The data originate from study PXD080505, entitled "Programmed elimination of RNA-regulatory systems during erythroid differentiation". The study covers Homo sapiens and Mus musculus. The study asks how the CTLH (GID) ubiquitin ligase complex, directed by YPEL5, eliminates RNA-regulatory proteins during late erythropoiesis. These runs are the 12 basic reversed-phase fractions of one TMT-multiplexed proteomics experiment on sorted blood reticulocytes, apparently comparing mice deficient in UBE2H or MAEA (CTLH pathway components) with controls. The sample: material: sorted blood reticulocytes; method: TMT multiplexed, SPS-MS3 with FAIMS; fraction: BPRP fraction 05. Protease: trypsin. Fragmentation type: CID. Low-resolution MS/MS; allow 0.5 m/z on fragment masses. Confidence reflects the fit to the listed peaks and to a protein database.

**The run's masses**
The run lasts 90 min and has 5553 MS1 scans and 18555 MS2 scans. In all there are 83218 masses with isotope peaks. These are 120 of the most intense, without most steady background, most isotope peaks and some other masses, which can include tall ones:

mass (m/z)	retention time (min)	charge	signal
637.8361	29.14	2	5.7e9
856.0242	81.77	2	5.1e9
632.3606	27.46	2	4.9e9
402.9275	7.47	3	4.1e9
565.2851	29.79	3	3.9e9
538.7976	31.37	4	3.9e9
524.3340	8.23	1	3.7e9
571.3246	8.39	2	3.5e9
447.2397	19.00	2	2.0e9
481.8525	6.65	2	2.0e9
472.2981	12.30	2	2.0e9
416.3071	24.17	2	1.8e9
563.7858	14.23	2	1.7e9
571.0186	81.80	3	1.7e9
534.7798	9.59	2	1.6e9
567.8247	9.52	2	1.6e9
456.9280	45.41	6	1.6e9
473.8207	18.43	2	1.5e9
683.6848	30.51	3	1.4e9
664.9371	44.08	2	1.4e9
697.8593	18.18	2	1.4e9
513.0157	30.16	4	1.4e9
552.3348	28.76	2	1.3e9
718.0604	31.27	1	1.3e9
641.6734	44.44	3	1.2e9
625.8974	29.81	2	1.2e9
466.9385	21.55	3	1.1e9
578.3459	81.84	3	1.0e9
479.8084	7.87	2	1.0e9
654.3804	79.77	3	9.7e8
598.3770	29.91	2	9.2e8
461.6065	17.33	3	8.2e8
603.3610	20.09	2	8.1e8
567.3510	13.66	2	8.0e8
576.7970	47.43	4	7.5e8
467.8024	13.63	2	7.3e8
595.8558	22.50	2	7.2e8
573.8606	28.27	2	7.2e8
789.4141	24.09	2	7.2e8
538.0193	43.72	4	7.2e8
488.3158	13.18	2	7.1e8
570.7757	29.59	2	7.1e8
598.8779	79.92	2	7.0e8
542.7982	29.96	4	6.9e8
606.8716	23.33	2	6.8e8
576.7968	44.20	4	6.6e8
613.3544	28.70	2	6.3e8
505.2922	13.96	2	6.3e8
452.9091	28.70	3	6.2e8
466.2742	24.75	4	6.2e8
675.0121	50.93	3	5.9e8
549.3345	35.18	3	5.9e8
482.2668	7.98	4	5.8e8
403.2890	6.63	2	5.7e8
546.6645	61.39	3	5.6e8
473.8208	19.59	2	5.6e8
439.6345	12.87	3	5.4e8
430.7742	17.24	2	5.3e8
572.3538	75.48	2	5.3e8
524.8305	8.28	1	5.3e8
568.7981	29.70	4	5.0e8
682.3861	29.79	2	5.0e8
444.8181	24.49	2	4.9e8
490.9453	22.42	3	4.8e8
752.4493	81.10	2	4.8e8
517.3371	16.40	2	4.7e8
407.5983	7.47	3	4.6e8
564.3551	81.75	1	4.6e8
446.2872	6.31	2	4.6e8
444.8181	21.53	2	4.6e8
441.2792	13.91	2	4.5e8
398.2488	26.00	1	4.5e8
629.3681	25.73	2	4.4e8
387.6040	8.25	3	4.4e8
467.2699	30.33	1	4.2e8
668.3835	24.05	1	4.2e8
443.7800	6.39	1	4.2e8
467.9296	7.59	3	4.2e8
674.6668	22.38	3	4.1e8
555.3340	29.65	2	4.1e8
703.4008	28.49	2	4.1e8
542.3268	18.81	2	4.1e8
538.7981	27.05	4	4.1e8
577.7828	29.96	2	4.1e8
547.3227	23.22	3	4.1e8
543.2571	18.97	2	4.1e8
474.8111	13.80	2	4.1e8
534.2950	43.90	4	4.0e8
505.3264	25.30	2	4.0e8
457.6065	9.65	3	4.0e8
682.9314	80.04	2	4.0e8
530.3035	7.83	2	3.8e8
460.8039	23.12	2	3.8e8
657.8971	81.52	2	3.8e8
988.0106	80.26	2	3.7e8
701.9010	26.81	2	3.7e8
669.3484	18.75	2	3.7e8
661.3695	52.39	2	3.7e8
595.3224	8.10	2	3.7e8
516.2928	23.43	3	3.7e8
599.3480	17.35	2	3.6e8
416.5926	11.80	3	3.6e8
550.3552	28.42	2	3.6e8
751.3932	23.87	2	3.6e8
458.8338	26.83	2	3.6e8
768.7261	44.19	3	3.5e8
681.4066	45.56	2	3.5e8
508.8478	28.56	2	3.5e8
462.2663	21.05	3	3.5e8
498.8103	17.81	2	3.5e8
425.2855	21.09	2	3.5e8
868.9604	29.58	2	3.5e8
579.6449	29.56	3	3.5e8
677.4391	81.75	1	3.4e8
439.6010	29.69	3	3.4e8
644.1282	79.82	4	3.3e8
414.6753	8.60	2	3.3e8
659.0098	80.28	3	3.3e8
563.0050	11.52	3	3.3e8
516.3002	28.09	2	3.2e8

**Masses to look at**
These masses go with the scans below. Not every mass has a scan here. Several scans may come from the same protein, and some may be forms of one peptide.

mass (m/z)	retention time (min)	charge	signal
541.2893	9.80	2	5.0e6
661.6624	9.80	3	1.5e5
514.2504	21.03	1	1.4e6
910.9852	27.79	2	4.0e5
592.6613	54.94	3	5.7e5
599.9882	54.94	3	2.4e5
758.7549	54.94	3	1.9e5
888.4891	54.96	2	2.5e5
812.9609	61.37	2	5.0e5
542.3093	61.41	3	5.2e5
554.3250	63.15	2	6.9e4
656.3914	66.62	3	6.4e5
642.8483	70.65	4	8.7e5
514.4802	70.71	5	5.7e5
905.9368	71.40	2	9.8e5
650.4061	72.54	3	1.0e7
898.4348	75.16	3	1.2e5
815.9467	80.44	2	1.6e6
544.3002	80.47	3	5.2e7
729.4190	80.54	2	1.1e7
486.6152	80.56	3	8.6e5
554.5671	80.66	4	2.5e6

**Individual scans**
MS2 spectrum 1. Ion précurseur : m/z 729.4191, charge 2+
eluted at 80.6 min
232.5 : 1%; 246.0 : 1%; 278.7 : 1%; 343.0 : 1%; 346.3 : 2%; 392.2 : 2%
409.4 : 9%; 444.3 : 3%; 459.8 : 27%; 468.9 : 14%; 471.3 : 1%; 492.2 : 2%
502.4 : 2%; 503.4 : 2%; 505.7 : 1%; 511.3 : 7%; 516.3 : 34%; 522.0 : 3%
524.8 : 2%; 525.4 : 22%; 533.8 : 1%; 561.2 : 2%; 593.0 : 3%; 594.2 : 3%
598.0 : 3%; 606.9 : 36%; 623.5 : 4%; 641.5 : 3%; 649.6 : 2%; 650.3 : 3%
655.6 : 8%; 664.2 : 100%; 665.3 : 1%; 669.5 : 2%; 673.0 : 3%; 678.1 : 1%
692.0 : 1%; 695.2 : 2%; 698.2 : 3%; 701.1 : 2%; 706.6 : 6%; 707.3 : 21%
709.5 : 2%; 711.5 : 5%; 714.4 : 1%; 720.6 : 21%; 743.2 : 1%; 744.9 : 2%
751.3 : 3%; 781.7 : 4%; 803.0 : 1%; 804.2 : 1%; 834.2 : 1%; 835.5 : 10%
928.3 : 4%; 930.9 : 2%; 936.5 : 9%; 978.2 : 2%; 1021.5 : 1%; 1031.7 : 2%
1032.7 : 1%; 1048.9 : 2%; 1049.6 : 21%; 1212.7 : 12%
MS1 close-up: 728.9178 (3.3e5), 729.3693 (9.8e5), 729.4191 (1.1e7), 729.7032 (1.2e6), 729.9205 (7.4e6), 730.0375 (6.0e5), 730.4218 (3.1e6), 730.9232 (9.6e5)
Sequence: [TMT6plex]-HNLLQTLYNI (confidence 99%)
Ions assigned:
409.4	y3
459.8	b6-H2O²⁺
468.9	b6²⁺
516.3	b7-H2O²⁺
525.4	b7²⁺
594.2	b3
606.9	b8²⁺
623.5	y5
664.2	b9²⁺
707.3	b4
720.6	prec-H2O²⁺
751.3	y6
835.5	b5
936.5	b6
1049.6	b7
1212.7	b8

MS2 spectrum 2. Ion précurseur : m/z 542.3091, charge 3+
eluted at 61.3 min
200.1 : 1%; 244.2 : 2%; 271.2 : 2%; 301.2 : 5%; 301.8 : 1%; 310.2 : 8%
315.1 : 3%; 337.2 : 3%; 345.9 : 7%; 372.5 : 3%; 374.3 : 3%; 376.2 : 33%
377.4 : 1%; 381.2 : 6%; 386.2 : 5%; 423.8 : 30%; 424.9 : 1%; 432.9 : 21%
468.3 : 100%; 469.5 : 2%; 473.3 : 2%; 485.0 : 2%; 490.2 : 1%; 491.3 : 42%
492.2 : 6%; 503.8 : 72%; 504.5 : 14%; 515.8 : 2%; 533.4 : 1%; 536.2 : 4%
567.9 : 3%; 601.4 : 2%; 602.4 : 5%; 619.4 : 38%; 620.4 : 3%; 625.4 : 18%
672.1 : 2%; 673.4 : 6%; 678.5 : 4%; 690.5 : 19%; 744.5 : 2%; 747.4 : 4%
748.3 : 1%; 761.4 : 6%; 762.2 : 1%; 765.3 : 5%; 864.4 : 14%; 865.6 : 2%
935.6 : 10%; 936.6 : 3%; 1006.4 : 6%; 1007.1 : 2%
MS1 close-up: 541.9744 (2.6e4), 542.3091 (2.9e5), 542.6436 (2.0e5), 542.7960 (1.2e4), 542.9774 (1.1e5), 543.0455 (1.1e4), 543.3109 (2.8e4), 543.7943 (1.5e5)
Sequence: [TMT6plex]-GMFLSVAAQDK[TMT6plex] (confidence 99%)
Ions assigned:
310.2	y3²⁺
345.9	y4²⁺
374.3	b5-H2O²⁺
376.2	y1
377.4	y1+i
381.2	y5²⁺
423.8	b6-H2O²⁺
432.9	b6²⁺
468.3	b7²⁺
491.3	y2
492.2	y2+i
503.8	b8²⁺
567.9	b9²⁺
619.4	y3
620.4	y3+i
625.4	b10²⁺
673.4	y4-NH3
678.5	b4
690.5	y4
747.4	b5-H2O
748.3	b5-H2O+i
761.4	y5
762.2	y5+i
765.3	b5
864.4	b6
865.6	b6+i
935.6	b7
936.6	b7+i
1006.4	b8

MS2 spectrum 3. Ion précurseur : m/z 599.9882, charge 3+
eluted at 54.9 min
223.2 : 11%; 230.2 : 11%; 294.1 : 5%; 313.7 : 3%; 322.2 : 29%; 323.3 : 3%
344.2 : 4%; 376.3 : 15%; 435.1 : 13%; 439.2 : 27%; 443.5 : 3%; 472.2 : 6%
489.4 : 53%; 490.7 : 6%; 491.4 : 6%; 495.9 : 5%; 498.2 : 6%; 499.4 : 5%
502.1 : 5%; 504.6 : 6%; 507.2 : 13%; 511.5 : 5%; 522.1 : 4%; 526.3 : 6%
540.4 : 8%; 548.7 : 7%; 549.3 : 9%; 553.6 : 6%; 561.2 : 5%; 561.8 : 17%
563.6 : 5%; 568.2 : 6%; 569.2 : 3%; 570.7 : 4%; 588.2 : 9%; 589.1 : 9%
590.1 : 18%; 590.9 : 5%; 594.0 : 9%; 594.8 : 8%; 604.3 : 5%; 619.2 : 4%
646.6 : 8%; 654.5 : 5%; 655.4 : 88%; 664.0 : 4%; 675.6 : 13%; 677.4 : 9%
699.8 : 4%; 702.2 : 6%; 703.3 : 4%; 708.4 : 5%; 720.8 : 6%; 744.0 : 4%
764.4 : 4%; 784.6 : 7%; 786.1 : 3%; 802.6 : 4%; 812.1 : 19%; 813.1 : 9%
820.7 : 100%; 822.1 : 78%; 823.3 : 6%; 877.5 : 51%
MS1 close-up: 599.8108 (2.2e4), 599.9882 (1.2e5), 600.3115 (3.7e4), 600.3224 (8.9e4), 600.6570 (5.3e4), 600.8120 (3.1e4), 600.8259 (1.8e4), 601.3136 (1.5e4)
Sequence: [TMT6plex]-NQWQLSADDLK[TMT6plex] with a sodium ion in place of a proton (+21.982 Da); the site is not settled (confidence 90%)
Ions assigned:
344.2	b1
376.3	y1
472.2	b2
489.4	y2
507.2	y7²⁺
561.8	y8-H2O²⁺
594.0	prec-H2O³⁺
655.4	b9²⁺
664.0	y9²⁺

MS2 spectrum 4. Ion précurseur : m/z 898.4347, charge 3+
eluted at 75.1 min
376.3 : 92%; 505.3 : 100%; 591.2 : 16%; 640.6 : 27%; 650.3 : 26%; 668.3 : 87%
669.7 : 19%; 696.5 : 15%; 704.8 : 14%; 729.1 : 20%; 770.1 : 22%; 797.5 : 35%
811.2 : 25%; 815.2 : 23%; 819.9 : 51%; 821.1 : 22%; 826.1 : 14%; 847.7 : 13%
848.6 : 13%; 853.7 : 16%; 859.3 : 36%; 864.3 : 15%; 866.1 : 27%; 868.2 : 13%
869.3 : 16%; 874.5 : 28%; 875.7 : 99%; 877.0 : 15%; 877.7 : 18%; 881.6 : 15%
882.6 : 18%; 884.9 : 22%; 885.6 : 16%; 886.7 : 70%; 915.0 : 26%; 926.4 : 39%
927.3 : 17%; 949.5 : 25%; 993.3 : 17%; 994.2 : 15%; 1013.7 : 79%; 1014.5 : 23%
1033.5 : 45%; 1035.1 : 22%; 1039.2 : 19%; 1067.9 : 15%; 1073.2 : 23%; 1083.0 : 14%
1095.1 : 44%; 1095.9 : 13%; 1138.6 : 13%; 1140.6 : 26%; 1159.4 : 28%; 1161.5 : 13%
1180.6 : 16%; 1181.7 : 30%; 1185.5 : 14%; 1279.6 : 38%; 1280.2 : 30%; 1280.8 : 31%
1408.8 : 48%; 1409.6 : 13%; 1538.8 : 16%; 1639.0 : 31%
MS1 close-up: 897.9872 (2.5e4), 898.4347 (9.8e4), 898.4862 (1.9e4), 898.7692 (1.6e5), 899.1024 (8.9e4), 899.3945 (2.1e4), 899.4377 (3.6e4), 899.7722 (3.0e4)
Sequence: [TMT6plex]-LGDNGEAFFVEETEEEYEK[TMT6plex] (confidence 99%)
Ions assigned:
376.3	y1
505.3	y2
591.2	b9²⁺
640.6	b10²⁺
650.3	y3-H2O
668.3	y3
704.8	b11²⁺
797.5	y4
819.9	b13²⁺
869.3	b7-NH3
884.9	b14²⁺
926.4	y5
927.3	y5+i
1013.7	b16²⁺
1033.5	b8
1095.1	b17²⁺
1138.6	y7-H2O or y17-H2O²⁺
1159.4	b18²⁺
1180.6	b9
1279.6	b10
1408.8	b11

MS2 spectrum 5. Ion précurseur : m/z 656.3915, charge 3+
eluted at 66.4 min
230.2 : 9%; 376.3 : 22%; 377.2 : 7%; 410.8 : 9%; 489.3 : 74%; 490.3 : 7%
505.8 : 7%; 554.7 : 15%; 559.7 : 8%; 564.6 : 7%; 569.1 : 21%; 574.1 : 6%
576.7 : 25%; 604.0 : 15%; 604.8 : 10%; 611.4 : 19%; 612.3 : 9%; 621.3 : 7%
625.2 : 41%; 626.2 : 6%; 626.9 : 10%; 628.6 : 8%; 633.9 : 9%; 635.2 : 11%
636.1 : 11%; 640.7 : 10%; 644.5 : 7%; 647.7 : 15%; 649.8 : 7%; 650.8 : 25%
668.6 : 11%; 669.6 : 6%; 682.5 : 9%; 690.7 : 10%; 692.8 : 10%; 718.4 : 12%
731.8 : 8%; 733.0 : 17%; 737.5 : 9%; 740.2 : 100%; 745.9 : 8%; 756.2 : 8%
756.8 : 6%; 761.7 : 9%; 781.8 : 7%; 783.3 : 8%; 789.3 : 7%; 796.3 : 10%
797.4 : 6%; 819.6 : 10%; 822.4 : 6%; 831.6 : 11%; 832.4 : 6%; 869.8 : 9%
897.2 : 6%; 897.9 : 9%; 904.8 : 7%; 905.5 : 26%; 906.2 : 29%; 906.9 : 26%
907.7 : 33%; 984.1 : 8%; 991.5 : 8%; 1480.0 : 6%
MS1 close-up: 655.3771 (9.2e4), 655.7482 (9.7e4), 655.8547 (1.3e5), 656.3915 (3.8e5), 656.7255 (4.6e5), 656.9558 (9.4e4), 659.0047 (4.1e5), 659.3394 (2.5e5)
Sequence: [TMT6plex]-FK[TMT6plex]IEC[Carbamidomethyl]LNDIK[TMT6plex] (confidence 99%)
Ions assigned:
376.3	y1
489.3	y2
490.3	y2+i
559.7	b5-H2O²⁺
569.1	b5²⁺
625.2	b6²⁺
682.5	b7²⁺
718.4	y4
740.2	b8²⁺
796.3	b9²⁺ or y9²⁺
819.6	a3
831.6	y5
991.5	y6

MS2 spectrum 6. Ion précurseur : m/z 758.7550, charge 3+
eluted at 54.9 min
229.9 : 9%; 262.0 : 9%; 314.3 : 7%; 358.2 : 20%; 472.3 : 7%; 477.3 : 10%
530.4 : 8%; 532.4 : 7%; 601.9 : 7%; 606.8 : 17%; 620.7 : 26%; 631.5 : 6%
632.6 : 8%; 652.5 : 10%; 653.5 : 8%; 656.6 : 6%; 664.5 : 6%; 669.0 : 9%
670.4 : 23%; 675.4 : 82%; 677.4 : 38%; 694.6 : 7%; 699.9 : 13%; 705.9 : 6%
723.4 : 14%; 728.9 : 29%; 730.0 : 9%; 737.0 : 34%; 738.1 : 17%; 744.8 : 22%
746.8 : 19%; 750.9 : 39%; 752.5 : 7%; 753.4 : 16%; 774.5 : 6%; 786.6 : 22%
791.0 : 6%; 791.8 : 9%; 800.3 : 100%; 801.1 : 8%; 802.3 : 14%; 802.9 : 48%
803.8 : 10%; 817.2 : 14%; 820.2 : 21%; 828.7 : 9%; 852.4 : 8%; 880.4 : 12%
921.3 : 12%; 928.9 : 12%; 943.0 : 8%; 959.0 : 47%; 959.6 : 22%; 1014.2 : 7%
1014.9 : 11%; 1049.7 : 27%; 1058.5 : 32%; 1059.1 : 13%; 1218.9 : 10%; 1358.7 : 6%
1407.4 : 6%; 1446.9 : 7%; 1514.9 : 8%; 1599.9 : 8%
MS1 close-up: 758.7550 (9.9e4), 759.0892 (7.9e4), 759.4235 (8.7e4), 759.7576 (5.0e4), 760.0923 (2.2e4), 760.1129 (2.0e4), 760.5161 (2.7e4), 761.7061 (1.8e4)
Sequence: [TMT6plex]-QPSQPPPQEIFVPTTK[TMT6plex] with a sodium ion in place of a proton (+21.982 Da) (unlocalised) (confidence 40%)
Ions assigned:
358.2	b1
477.3	y2
620.7	b9²⁺
670.4	b4
675.4	y4
677.4	b10²⁺
705.9	y10²⁺
750.9	b11²⁺
774.5	y5
800.3	b12²⁺
802.9	y12²⁺
921.3	y6
959.0	y15²⁺
1599.9	b12

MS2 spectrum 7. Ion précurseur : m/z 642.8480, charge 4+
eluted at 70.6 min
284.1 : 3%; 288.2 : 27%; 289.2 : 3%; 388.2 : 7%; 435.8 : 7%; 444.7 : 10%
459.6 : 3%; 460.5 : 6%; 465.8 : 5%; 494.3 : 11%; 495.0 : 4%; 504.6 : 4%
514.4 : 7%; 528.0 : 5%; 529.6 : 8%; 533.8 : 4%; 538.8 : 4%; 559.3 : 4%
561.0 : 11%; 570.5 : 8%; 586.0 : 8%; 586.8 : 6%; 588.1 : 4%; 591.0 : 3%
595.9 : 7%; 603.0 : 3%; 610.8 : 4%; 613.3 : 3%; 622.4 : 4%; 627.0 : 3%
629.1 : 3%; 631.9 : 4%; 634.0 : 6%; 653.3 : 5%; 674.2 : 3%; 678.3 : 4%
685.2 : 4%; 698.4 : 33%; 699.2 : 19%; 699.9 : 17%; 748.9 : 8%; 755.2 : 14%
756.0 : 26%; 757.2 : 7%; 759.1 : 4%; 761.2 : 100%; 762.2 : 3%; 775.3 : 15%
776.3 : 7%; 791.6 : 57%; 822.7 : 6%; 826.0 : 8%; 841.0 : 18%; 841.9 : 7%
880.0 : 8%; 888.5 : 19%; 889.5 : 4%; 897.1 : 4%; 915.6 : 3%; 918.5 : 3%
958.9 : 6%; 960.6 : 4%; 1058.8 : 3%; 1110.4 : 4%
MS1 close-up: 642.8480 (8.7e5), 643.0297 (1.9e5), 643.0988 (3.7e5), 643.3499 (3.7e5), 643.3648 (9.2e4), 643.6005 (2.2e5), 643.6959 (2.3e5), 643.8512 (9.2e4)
Sequence: [TMT6plex]-DITDTLVAINIHDGAHHLDLR (confidence 99%)
Ions assigned:
288.2	y2
444.7	b6²⁺
494.3	b7²⁺
559.3	b3
561.0	y15³⁺
586.0	y10²⁺
653.3	y5
698.4	y19-H2O³⁺
756.0	y13²⁺
761.2	b19³⁺
775.3	b5
776.3	b5+i
791.6	y14²⁺
826.0	b13²⁺
841.0	y15²⁺
888.5	b6
889.5	b6+i
918.5	y8

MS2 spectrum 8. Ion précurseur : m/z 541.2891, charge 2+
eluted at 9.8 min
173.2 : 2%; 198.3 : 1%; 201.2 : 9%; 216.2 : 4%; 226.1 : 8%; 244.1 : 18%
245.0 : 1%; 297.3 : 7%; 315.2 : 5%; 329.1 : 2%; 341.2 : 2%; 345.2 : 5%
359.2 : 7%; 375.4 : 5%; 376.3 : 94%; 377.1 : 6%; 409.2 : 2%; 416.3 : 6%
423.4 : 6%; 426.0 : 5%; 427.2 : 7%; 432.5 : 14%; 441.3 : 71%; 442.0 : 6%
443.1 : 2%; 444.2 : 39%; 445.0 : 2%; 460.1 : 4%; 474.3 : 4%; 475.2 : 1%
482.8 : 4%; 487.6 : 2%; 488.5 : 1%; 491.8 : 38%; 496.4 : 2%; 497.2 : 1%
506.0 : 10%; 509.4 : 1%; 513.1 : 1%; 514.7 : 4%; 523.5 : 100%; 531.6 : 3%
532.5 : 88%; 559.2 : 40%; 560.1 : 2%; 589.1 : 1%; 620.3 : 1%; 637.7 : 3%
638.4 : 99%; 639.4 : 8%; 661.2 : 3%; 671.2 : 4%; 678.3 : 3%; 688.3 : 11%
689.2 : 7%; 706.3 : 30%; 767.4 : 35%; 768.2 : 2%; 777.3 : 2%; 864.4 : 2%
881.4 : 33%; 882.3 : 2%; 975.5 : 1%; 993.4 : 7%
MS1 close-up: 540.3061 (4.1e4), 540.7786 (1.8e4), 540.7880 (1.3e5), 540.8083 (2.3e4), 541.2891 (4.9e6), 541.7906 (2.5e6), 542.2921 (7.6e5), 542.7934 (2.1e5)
Sequence: VTNEDFK[TMT6plex] (confidence 99%)
Ions assigned:
173.2	a2
201.2	b2
315.2	b3
359.2	y1-NH3
376.3	y1
416.3	a4
427.2	b4-NH3
432.5	y5-H2O²⁺
441.3	y5²⁺
444.2	b4
491.8	y6²⁺
523.5	y2
532.5	prec-H2O²⁺
559.2	b5
560.1	b5+i
638.4	y3
639.4	y3+i
678.3	a6
688.3	b6-H2O
706.3	b6
767.4	y4
881.4	y5
882.3	y5+i

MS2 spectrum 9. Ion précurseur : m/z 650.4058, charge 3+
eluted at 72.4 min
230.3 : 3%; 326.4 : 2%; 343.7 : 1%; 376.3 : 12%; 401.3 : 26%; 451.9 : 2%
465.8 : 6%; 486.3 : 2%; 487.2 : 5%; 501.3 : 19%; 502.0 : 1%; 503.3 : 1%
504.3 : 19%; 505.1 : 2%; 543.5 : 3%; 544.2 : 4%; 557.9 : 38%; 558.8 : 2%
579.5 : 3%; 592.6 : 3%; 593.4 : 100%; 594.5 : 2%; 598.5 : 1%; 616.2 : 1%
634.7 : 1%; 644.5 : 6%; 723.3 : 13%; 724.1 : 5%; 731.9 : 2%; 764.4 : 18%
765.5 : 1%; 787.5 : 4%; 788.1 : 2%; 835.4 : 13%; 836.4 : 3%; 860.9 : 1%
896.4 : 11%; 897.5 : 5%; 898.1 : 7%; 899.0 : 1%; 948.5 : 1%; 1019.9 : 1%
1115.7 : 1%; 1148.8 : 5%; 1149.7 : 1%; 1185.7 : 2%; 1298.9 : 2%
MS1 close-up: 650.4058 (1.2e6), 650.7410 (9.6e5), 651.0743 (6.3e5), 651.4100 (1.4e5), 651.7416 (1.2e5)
Sequence: [TMT6plex]-K[TMT6plex]VDEAIALFQK[TMT6plex] (confidence 99%)
Ions assigned:
376.3	y1
401.3	b3²⁺
487.2	y2-NH3
501.3	b5²⁺
504.3	y2
505.1	y2+i
557.9	b6²⁺
593.4	b7²⁺
644.5	prec-H2O³⁺
723.3	b9²⁺
764.4	y4
765.5	y4+i
787.5	b10²⁺
835.4	y5
836.4	y5+i
1148.8	y8
1149.7	y8+i
1185.7	b7
1298.9	b8

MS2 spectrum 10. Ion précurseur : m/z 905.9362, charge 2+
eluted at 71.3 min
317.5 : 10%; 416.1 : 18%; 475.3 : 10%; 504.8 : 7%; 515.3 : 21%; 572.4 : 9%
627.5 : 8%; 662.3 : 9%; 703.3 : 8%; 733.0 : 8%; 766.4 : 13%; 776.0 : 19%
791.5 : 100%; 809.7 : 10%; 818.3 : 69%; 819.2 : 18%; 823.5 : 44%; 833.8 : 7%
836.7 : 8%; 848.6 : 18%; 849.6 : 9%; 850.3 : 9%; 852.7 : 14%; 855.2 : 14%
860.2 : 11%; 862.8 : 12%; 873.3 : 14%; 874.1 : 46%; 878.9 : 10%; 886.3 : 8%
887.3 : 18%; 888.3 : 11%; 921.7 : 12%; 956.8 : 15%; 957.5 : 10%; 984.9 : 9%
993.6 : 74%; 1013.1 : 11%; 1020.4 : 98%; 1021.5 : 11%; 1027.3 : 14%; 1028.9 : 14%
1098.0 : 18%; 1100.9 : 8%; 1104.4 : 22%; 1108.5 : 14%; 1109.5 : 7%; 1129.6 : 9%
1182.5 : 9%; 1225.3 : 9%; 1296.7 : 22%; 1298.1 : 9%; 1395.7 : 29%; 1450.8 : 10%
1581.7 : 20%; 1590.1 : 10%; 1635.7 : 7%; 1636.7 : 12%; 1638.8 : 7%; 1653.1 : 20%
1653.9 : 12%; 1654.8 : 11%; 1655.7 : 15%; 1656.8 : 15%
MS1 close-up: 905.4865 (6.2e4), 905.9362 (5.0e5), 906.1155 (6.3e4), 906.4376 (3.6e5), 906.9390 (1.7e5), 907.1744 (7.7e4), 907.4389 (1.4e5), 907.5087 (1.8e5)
Sequence: [TMT6plex]-SVVGMDSDWLMGER (confidence 99%)
Ions assigned:
317.5	b1
416.1	b2
475.3	y4-NH3
515.3	b3
572.4	b4
703.3	b5
791.5	y6
818.3	b6
819.2	b6+i
993.6	y8
1020.4	b8
1021.5	b8+i
1108.5	y9
1109.5	y9+i
1296.7	y11
1395.7	y12
1450.8	b11
1636.7	b13

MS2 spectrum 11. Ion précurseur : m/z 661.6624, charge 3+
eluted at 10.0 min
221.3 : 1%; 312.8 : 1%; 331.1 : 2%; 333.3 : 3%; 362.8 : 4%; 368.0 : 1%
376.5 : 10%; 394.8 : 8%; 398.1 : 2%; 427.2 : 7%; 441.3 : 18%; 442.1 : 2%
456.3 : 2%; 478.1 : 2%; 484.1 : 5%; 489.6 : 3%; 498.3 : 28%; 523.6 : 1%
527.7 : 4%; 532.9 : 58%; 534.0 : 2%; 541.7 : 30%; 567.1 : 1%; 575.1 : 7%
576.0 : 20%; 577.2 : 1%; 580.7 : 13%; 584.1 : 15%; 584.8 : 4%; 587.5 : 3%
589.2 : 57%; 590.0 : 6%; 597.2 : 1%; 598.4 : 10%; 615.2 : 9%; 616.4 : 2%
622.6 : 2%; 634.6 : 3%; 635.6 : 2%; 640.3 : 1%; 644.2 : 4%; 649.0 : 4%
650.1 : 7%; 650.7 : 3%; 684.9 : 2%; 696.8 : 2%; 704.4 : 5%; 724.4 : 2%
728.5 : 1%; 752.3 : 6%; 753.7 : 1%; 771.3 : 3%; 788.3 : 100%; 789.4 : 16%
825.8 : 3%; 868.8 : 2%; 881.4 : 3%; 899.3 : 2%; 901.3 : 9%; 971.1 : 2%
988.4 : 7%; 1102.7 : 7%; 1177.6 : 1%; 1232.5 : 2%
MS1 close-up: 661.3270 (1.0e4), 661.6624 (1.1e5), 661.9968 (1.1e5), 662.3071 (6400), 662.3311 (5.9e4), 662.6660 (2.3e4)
Sequence: [TMT6plex]-SQGLHENSIPDNETGR (confidence 99%)
Ions assigned:
376.5	b5²⁺
394.8	y7²⁺
427.2	b2-H2O
441.3	b6²⁺
484.1	b3-H2O
498.3	b7²⁺
532.9	b8-H2O²⁺
541.7	b8²⁺
576.0	y5
577.2	y5+i
589.2	b9-H2O²⁺
598.4	b9²⁺
615.2	b4
684.9	y12²⁺
704.4	b11²⁺
752.3	b5
771.3	y7-NH3
788.3	y7
789.4	y7+i
825.8	b13²⁺
881.4	b6
901.3	y8
988.4	y9

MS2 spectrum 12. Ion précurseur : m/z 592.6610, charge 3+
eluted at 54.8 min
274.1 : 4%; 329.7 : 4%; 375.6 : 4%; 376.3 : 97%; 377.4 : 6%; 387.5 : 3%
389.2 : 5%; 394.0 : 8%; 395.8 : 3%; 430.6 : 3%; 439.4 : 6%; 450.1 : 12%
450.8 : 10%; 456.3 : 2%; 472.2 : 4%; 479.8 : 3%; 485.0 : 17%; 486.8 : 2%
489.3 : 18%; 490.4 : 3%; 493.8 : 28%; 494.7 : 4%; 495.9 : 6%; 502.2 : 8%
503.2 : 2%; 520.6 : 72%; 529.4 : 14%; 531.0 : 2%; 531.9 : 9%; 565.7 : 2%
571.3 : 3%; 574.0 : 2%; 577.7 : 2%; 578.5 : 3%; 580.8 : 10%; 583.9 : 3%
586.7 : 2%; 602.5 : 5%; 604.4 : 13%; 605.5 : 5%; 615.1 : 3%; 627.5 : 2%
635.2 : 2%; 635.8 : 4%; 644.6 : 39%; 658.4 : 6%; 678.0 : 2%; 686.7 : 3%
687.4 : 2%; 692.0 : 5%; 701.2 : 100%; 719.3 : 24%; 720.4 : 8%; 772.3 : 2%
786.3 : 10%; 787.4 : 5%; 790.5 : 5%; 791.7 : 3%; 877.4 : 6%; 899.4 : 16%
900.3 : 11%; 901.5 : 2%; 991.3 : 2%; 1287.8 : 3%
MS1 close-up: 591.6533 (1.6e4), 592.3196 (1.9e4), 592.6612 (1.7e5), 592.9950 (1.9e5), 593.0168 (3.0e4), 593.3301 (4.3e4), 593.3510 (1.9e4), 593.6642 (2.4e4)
Relative to scan 3, the neutral mass is about 21.98 Da lighter. Shared peaks include that scan's b2, y1 and y2. Shifted by that mass, divided by the ion's charge: that scan's b9²⁺ to 644.6, y7²⁺ to 495.9.
Sequence: [TMT6plex]-NQWQLSADDLK[TMT6plex] (confidence 99%)
Ions assigned:
376.3	y1
377.4	y1+i
394.0	b4²⁺
395.8	y5²⁺
439.4	y6²⁺
450.1	b5²⁺
472.2	b2
485.0	b6-H2O²⁺
489.3	y2
490.4	y2+i
493.8	b6²⁺
495.9	y7²⁺
520.6	b7-H2O²⁺
529.4	b7²⁺
604.4	y3
605.5	y3+i
644.6	b9²⁺
658.4	b3
692.0	b10-H2O²⁺
701.2	b10²⁺
719.3	y4
720.4	y4+i
786.3	b4
787.4	b4+i
790.5	y5
791.7	y5+i
877.4	y6
899.4	b5
900.3	b5+i

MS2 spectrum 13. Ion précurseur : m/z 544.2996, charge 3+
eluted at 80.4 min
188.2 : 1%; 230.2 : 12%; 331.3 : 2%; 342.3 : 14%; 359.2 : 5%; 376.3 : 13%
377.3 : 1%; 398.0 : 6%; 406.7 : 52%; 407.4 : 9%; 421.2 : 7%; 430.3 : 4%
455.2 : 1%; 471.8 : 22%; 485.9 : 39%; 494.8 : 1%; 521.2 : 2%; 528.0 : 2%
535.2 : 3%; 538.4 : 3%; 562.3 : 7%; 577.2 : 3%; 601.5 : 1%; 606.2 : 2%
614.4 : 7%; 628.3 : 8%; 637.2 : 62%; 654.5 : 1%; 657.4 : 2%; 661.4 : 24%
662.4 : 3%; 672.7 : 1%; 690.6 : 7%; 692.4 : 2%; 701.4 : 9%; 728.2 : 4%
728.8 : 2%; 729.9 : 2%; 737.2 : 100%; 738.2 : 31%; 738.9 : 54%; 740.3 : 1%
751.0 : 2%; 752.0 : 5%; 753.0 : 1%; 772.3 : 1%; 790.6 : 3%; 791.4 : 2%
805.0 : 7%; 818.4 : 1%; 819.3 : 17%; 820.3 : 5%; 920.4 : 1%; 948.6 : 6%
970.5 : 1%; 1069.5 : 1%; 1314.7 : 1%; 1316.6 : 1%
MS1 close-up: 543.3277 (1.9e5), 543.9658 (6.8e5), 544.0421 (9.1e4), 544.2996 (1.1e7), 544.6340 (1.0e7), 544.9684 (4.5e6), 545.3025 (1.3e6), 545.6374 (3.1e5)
Sequence: [TMT6plex]-EAFLEEVWK[TMT6plex] with a sodium ion in place of a proton (+21.982 Da) (unlocalised) (confidence 90%)
Ions assigned:
359.2	b1
376.3	y1
377.3	y1+i
406.7	y4²⁺
430.3	b2
485.9	b6²⁺
535.2	b7²⁺
538.4	prec-H2O³⁺
562.3	y2
577.2	b3
637.2	y8²⁺
661.4	y3
662.4	y3+i
690.6	b4
819.3	b5
820.3	b5+i
970.5	b6
1069.5	b7

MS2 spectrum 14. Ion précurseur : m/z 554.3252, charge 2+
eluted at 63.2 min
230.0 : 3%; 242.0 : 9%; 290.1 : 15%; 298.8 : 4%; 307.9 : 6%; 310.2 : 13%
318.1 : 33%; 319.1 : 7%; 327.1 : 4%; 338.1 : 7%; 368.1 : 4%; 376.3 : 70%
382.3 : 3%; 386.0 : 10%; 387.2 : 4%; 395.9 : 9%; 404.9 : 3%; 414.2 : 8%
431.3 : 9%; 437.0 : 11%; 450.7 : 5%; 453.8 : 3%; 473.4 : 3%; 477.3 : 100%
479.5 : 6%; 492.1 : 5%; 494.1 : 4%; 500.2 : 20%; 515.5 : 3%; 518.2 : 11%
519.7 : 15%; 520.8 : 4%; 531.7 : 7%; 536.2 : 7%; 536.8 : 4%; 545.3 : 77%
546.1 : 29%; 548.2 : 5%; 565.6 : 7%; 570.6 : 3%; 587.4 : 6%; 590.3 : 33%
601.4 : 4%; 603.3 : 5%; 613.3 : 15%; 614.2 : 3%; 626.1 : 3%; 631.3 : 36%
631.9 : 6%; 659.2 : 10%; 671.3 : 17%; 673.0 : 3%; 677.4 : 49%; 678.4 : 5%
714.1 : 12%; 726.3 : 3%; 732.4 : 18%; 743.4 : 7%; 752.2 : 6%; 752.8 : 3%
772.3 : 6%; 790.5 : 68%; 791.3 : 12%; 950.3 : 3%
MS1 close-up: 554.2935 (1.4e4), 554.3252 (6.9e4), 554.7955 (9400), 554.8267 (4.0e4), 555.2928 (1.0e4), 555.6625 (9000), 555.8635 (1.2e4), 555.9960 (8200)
Sequence: WMLSLTK[TMT6plex] (confidence 98%)
Ions assigned:
290.1	a2
318.1	b2
376.3	y1
395.9	y5²⁺
414.2	b3-NH3
431.3	b3
477.3	y2
500.2	b4-H2O
518.2	b4
545.3	prec-H2O²⁺
590.3	y3
603.3	a5
613.3	b5-H2O
614.2	b5-H2O+i
631.3	b5
677.4	y4
678.4	y4+i
732.4	b6
790.5	y5
791.3	y5+i

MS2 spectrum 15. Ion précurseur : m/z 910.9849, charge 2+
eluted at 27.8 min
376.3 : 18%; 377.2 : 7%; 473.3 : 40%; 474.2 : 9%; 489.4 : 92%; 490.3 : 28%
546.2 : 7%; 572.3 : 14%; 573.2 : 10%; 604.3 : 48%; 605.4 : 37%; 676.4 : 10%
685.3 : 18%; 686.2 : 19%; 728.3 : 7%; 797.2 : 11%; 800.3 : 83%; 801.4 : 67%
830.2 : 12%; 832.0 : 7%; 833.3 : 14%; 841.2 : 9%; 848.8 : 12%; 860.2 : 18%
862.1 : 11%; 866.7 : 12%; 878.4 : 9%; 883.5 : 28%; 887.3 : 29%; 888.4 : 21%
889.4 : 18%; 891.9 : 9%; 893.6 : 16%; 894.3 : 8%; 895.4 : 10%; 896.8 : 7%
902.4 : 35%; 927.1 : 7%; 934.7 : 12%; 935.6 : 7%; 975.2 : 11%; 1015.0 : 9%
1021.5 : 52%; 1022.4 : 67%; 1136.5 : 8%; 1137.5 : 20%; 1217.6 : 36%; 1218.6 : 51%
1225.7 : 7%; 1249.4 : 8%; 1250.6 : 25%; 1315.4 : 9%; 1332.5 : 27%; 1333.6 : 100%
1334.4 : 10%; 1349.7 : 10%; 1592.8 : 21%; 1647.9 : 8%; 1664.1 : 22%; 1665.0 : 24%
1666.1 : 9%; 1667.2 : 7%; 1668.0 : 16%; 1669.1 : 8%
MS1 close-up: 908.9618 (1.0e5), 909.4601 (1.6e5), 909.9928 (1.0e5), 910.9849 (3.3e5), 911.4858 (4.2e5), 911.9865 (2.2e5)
Sequence: [TMT6plex]-GGEVLDSSQDDIK[TMT6plex] (confidence 99%)
Ions assigned:
376.3	y1
473.3	b3
474.2	b3+i
489.4	y2
490.3	y2+i
572.3	b4
604.3	y3
685.3	b5
800.3	b6
887.3	b7
902.4	prec-H2O²⁺
934.7	y6
935.6	y6+i
1021.5	y7
1136.5	y8
1217.6	b10
1249.4	y9
1315.4	b11-NH3
1332.5	b11

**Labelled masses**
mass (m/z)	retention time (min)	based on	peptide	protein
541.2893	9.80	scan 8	VTNEDFK[TMT6plex]	Psmc1
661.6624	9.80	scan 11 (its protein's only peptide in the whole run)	[TMT6plex]-SQGLHENSIPDNETGR	Gpbp1 (rests on one peptide)
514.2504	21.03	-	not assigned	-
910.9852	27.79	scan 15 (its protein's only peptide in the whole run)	[TMT6plex]-GGEVLDSSQDDIK[TMT6plex]	Clpx (rests on one peptide)
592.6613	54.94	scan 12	[TMT6plex]-NQWQLSADDLK[TMT6plex]	Cnp
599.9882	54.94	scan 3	[TMT6plex]-NQWQLSADDLK[TMT6plex] plus a sodium ion in place of a proton (+21.982 Da), site not determined	Cnp
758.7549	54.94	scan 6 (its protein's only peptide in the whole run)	[TMT6plex]-QPSQPPPQEIFVPTTK[TMT6plex] + a sodium ion in place of a proton (+21.982 Da) (site open) (only a guess)	SPRR3, if the peptide is right (rests on one peptide)
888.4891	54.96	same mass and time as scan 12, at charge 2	[TMT6plex]-NQWQLSADDLK[TMT6plex]	Cnp
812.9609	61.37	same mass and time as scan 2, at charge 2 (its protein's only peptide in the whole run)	[TMT6plex]-GMFLSVAAQDK[TMT6plex]	Susd2 (rests on one peptide)
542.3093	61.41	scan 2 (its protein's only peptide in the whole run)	[TMT6plex]-GMFLSVAAQDK[TMT6plex]	Susd2 (rests on one peptide)
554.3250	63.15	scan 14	WMLSLTK[TMT6plex]	Cnp
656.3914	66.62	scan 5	[TMT6plex]-FK[TMT6plex]IEC[Carbamidomethyl]LNDIK[TMT6plex]	Lpin2
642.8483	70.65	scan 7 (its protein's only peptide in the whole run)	[TMT6plex]-DITDTLVAINIHDGAHHLDLR	Prcp (rests on one peptide)
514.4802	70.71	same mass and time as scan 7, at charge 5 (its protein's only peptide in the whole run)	[TMT6plex]-DITDTLVAINIHDGAHHLDLR	Prcp (rests on one peptide)
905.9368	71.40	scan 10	[TMT6plex]-SVVGMDSDWLMGER	Sh3glb1
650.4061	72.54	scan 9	[TMT6plex]-K[TMT6plex]VDEAIALFQK[TMT6plex]	Vars1
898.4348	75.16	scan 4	[TMT6plex]-LGDNGEAFFVEETEEEYEK[TMT6plex]	Lpin2
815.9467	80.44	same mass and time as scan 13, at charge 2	[TMT6plex]-EAFLEEVWK[TMT6plex], carrying a sodium ion in place of a proton (+21.982 Da) at an undetermined site	Vars1
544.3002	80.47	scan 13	[TMT6plex]-EAFLEEVWK[TMT6plex] with a sodium ion in place of a proton (+21.982 Da) (unlocalised)	Vars1
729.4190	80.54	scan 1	[TMT6plex]-HNLLQTLYNI	Rangap1
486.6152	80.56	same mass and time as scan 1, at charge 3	[TMT6plex]-HNLLQTLYNI	Rangap1
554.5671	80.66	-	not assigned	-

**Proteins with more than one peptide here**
- Scans 3, 12 and 14: 2 peptides of 2',3'-cyclic-nucleotide 3'-phosphodiesterase (Cnp, P16330). These scans cover residues 164-174 and 379-385 of its 420 residues.
- Scans 4 and 5: 2 peptides of Phosphatidate phosphatase LPIN2 (Lpin2, Q99PI5). These scans cover residues 80-98 and 783-792 of its 893 residues.
- Scans 9 and 13: 2 peptides of Valine--tRNA ligase (Vars1, Q9Z1Q9). These scans cover residues 409-417 and 1251-1261 of its 1263 residues.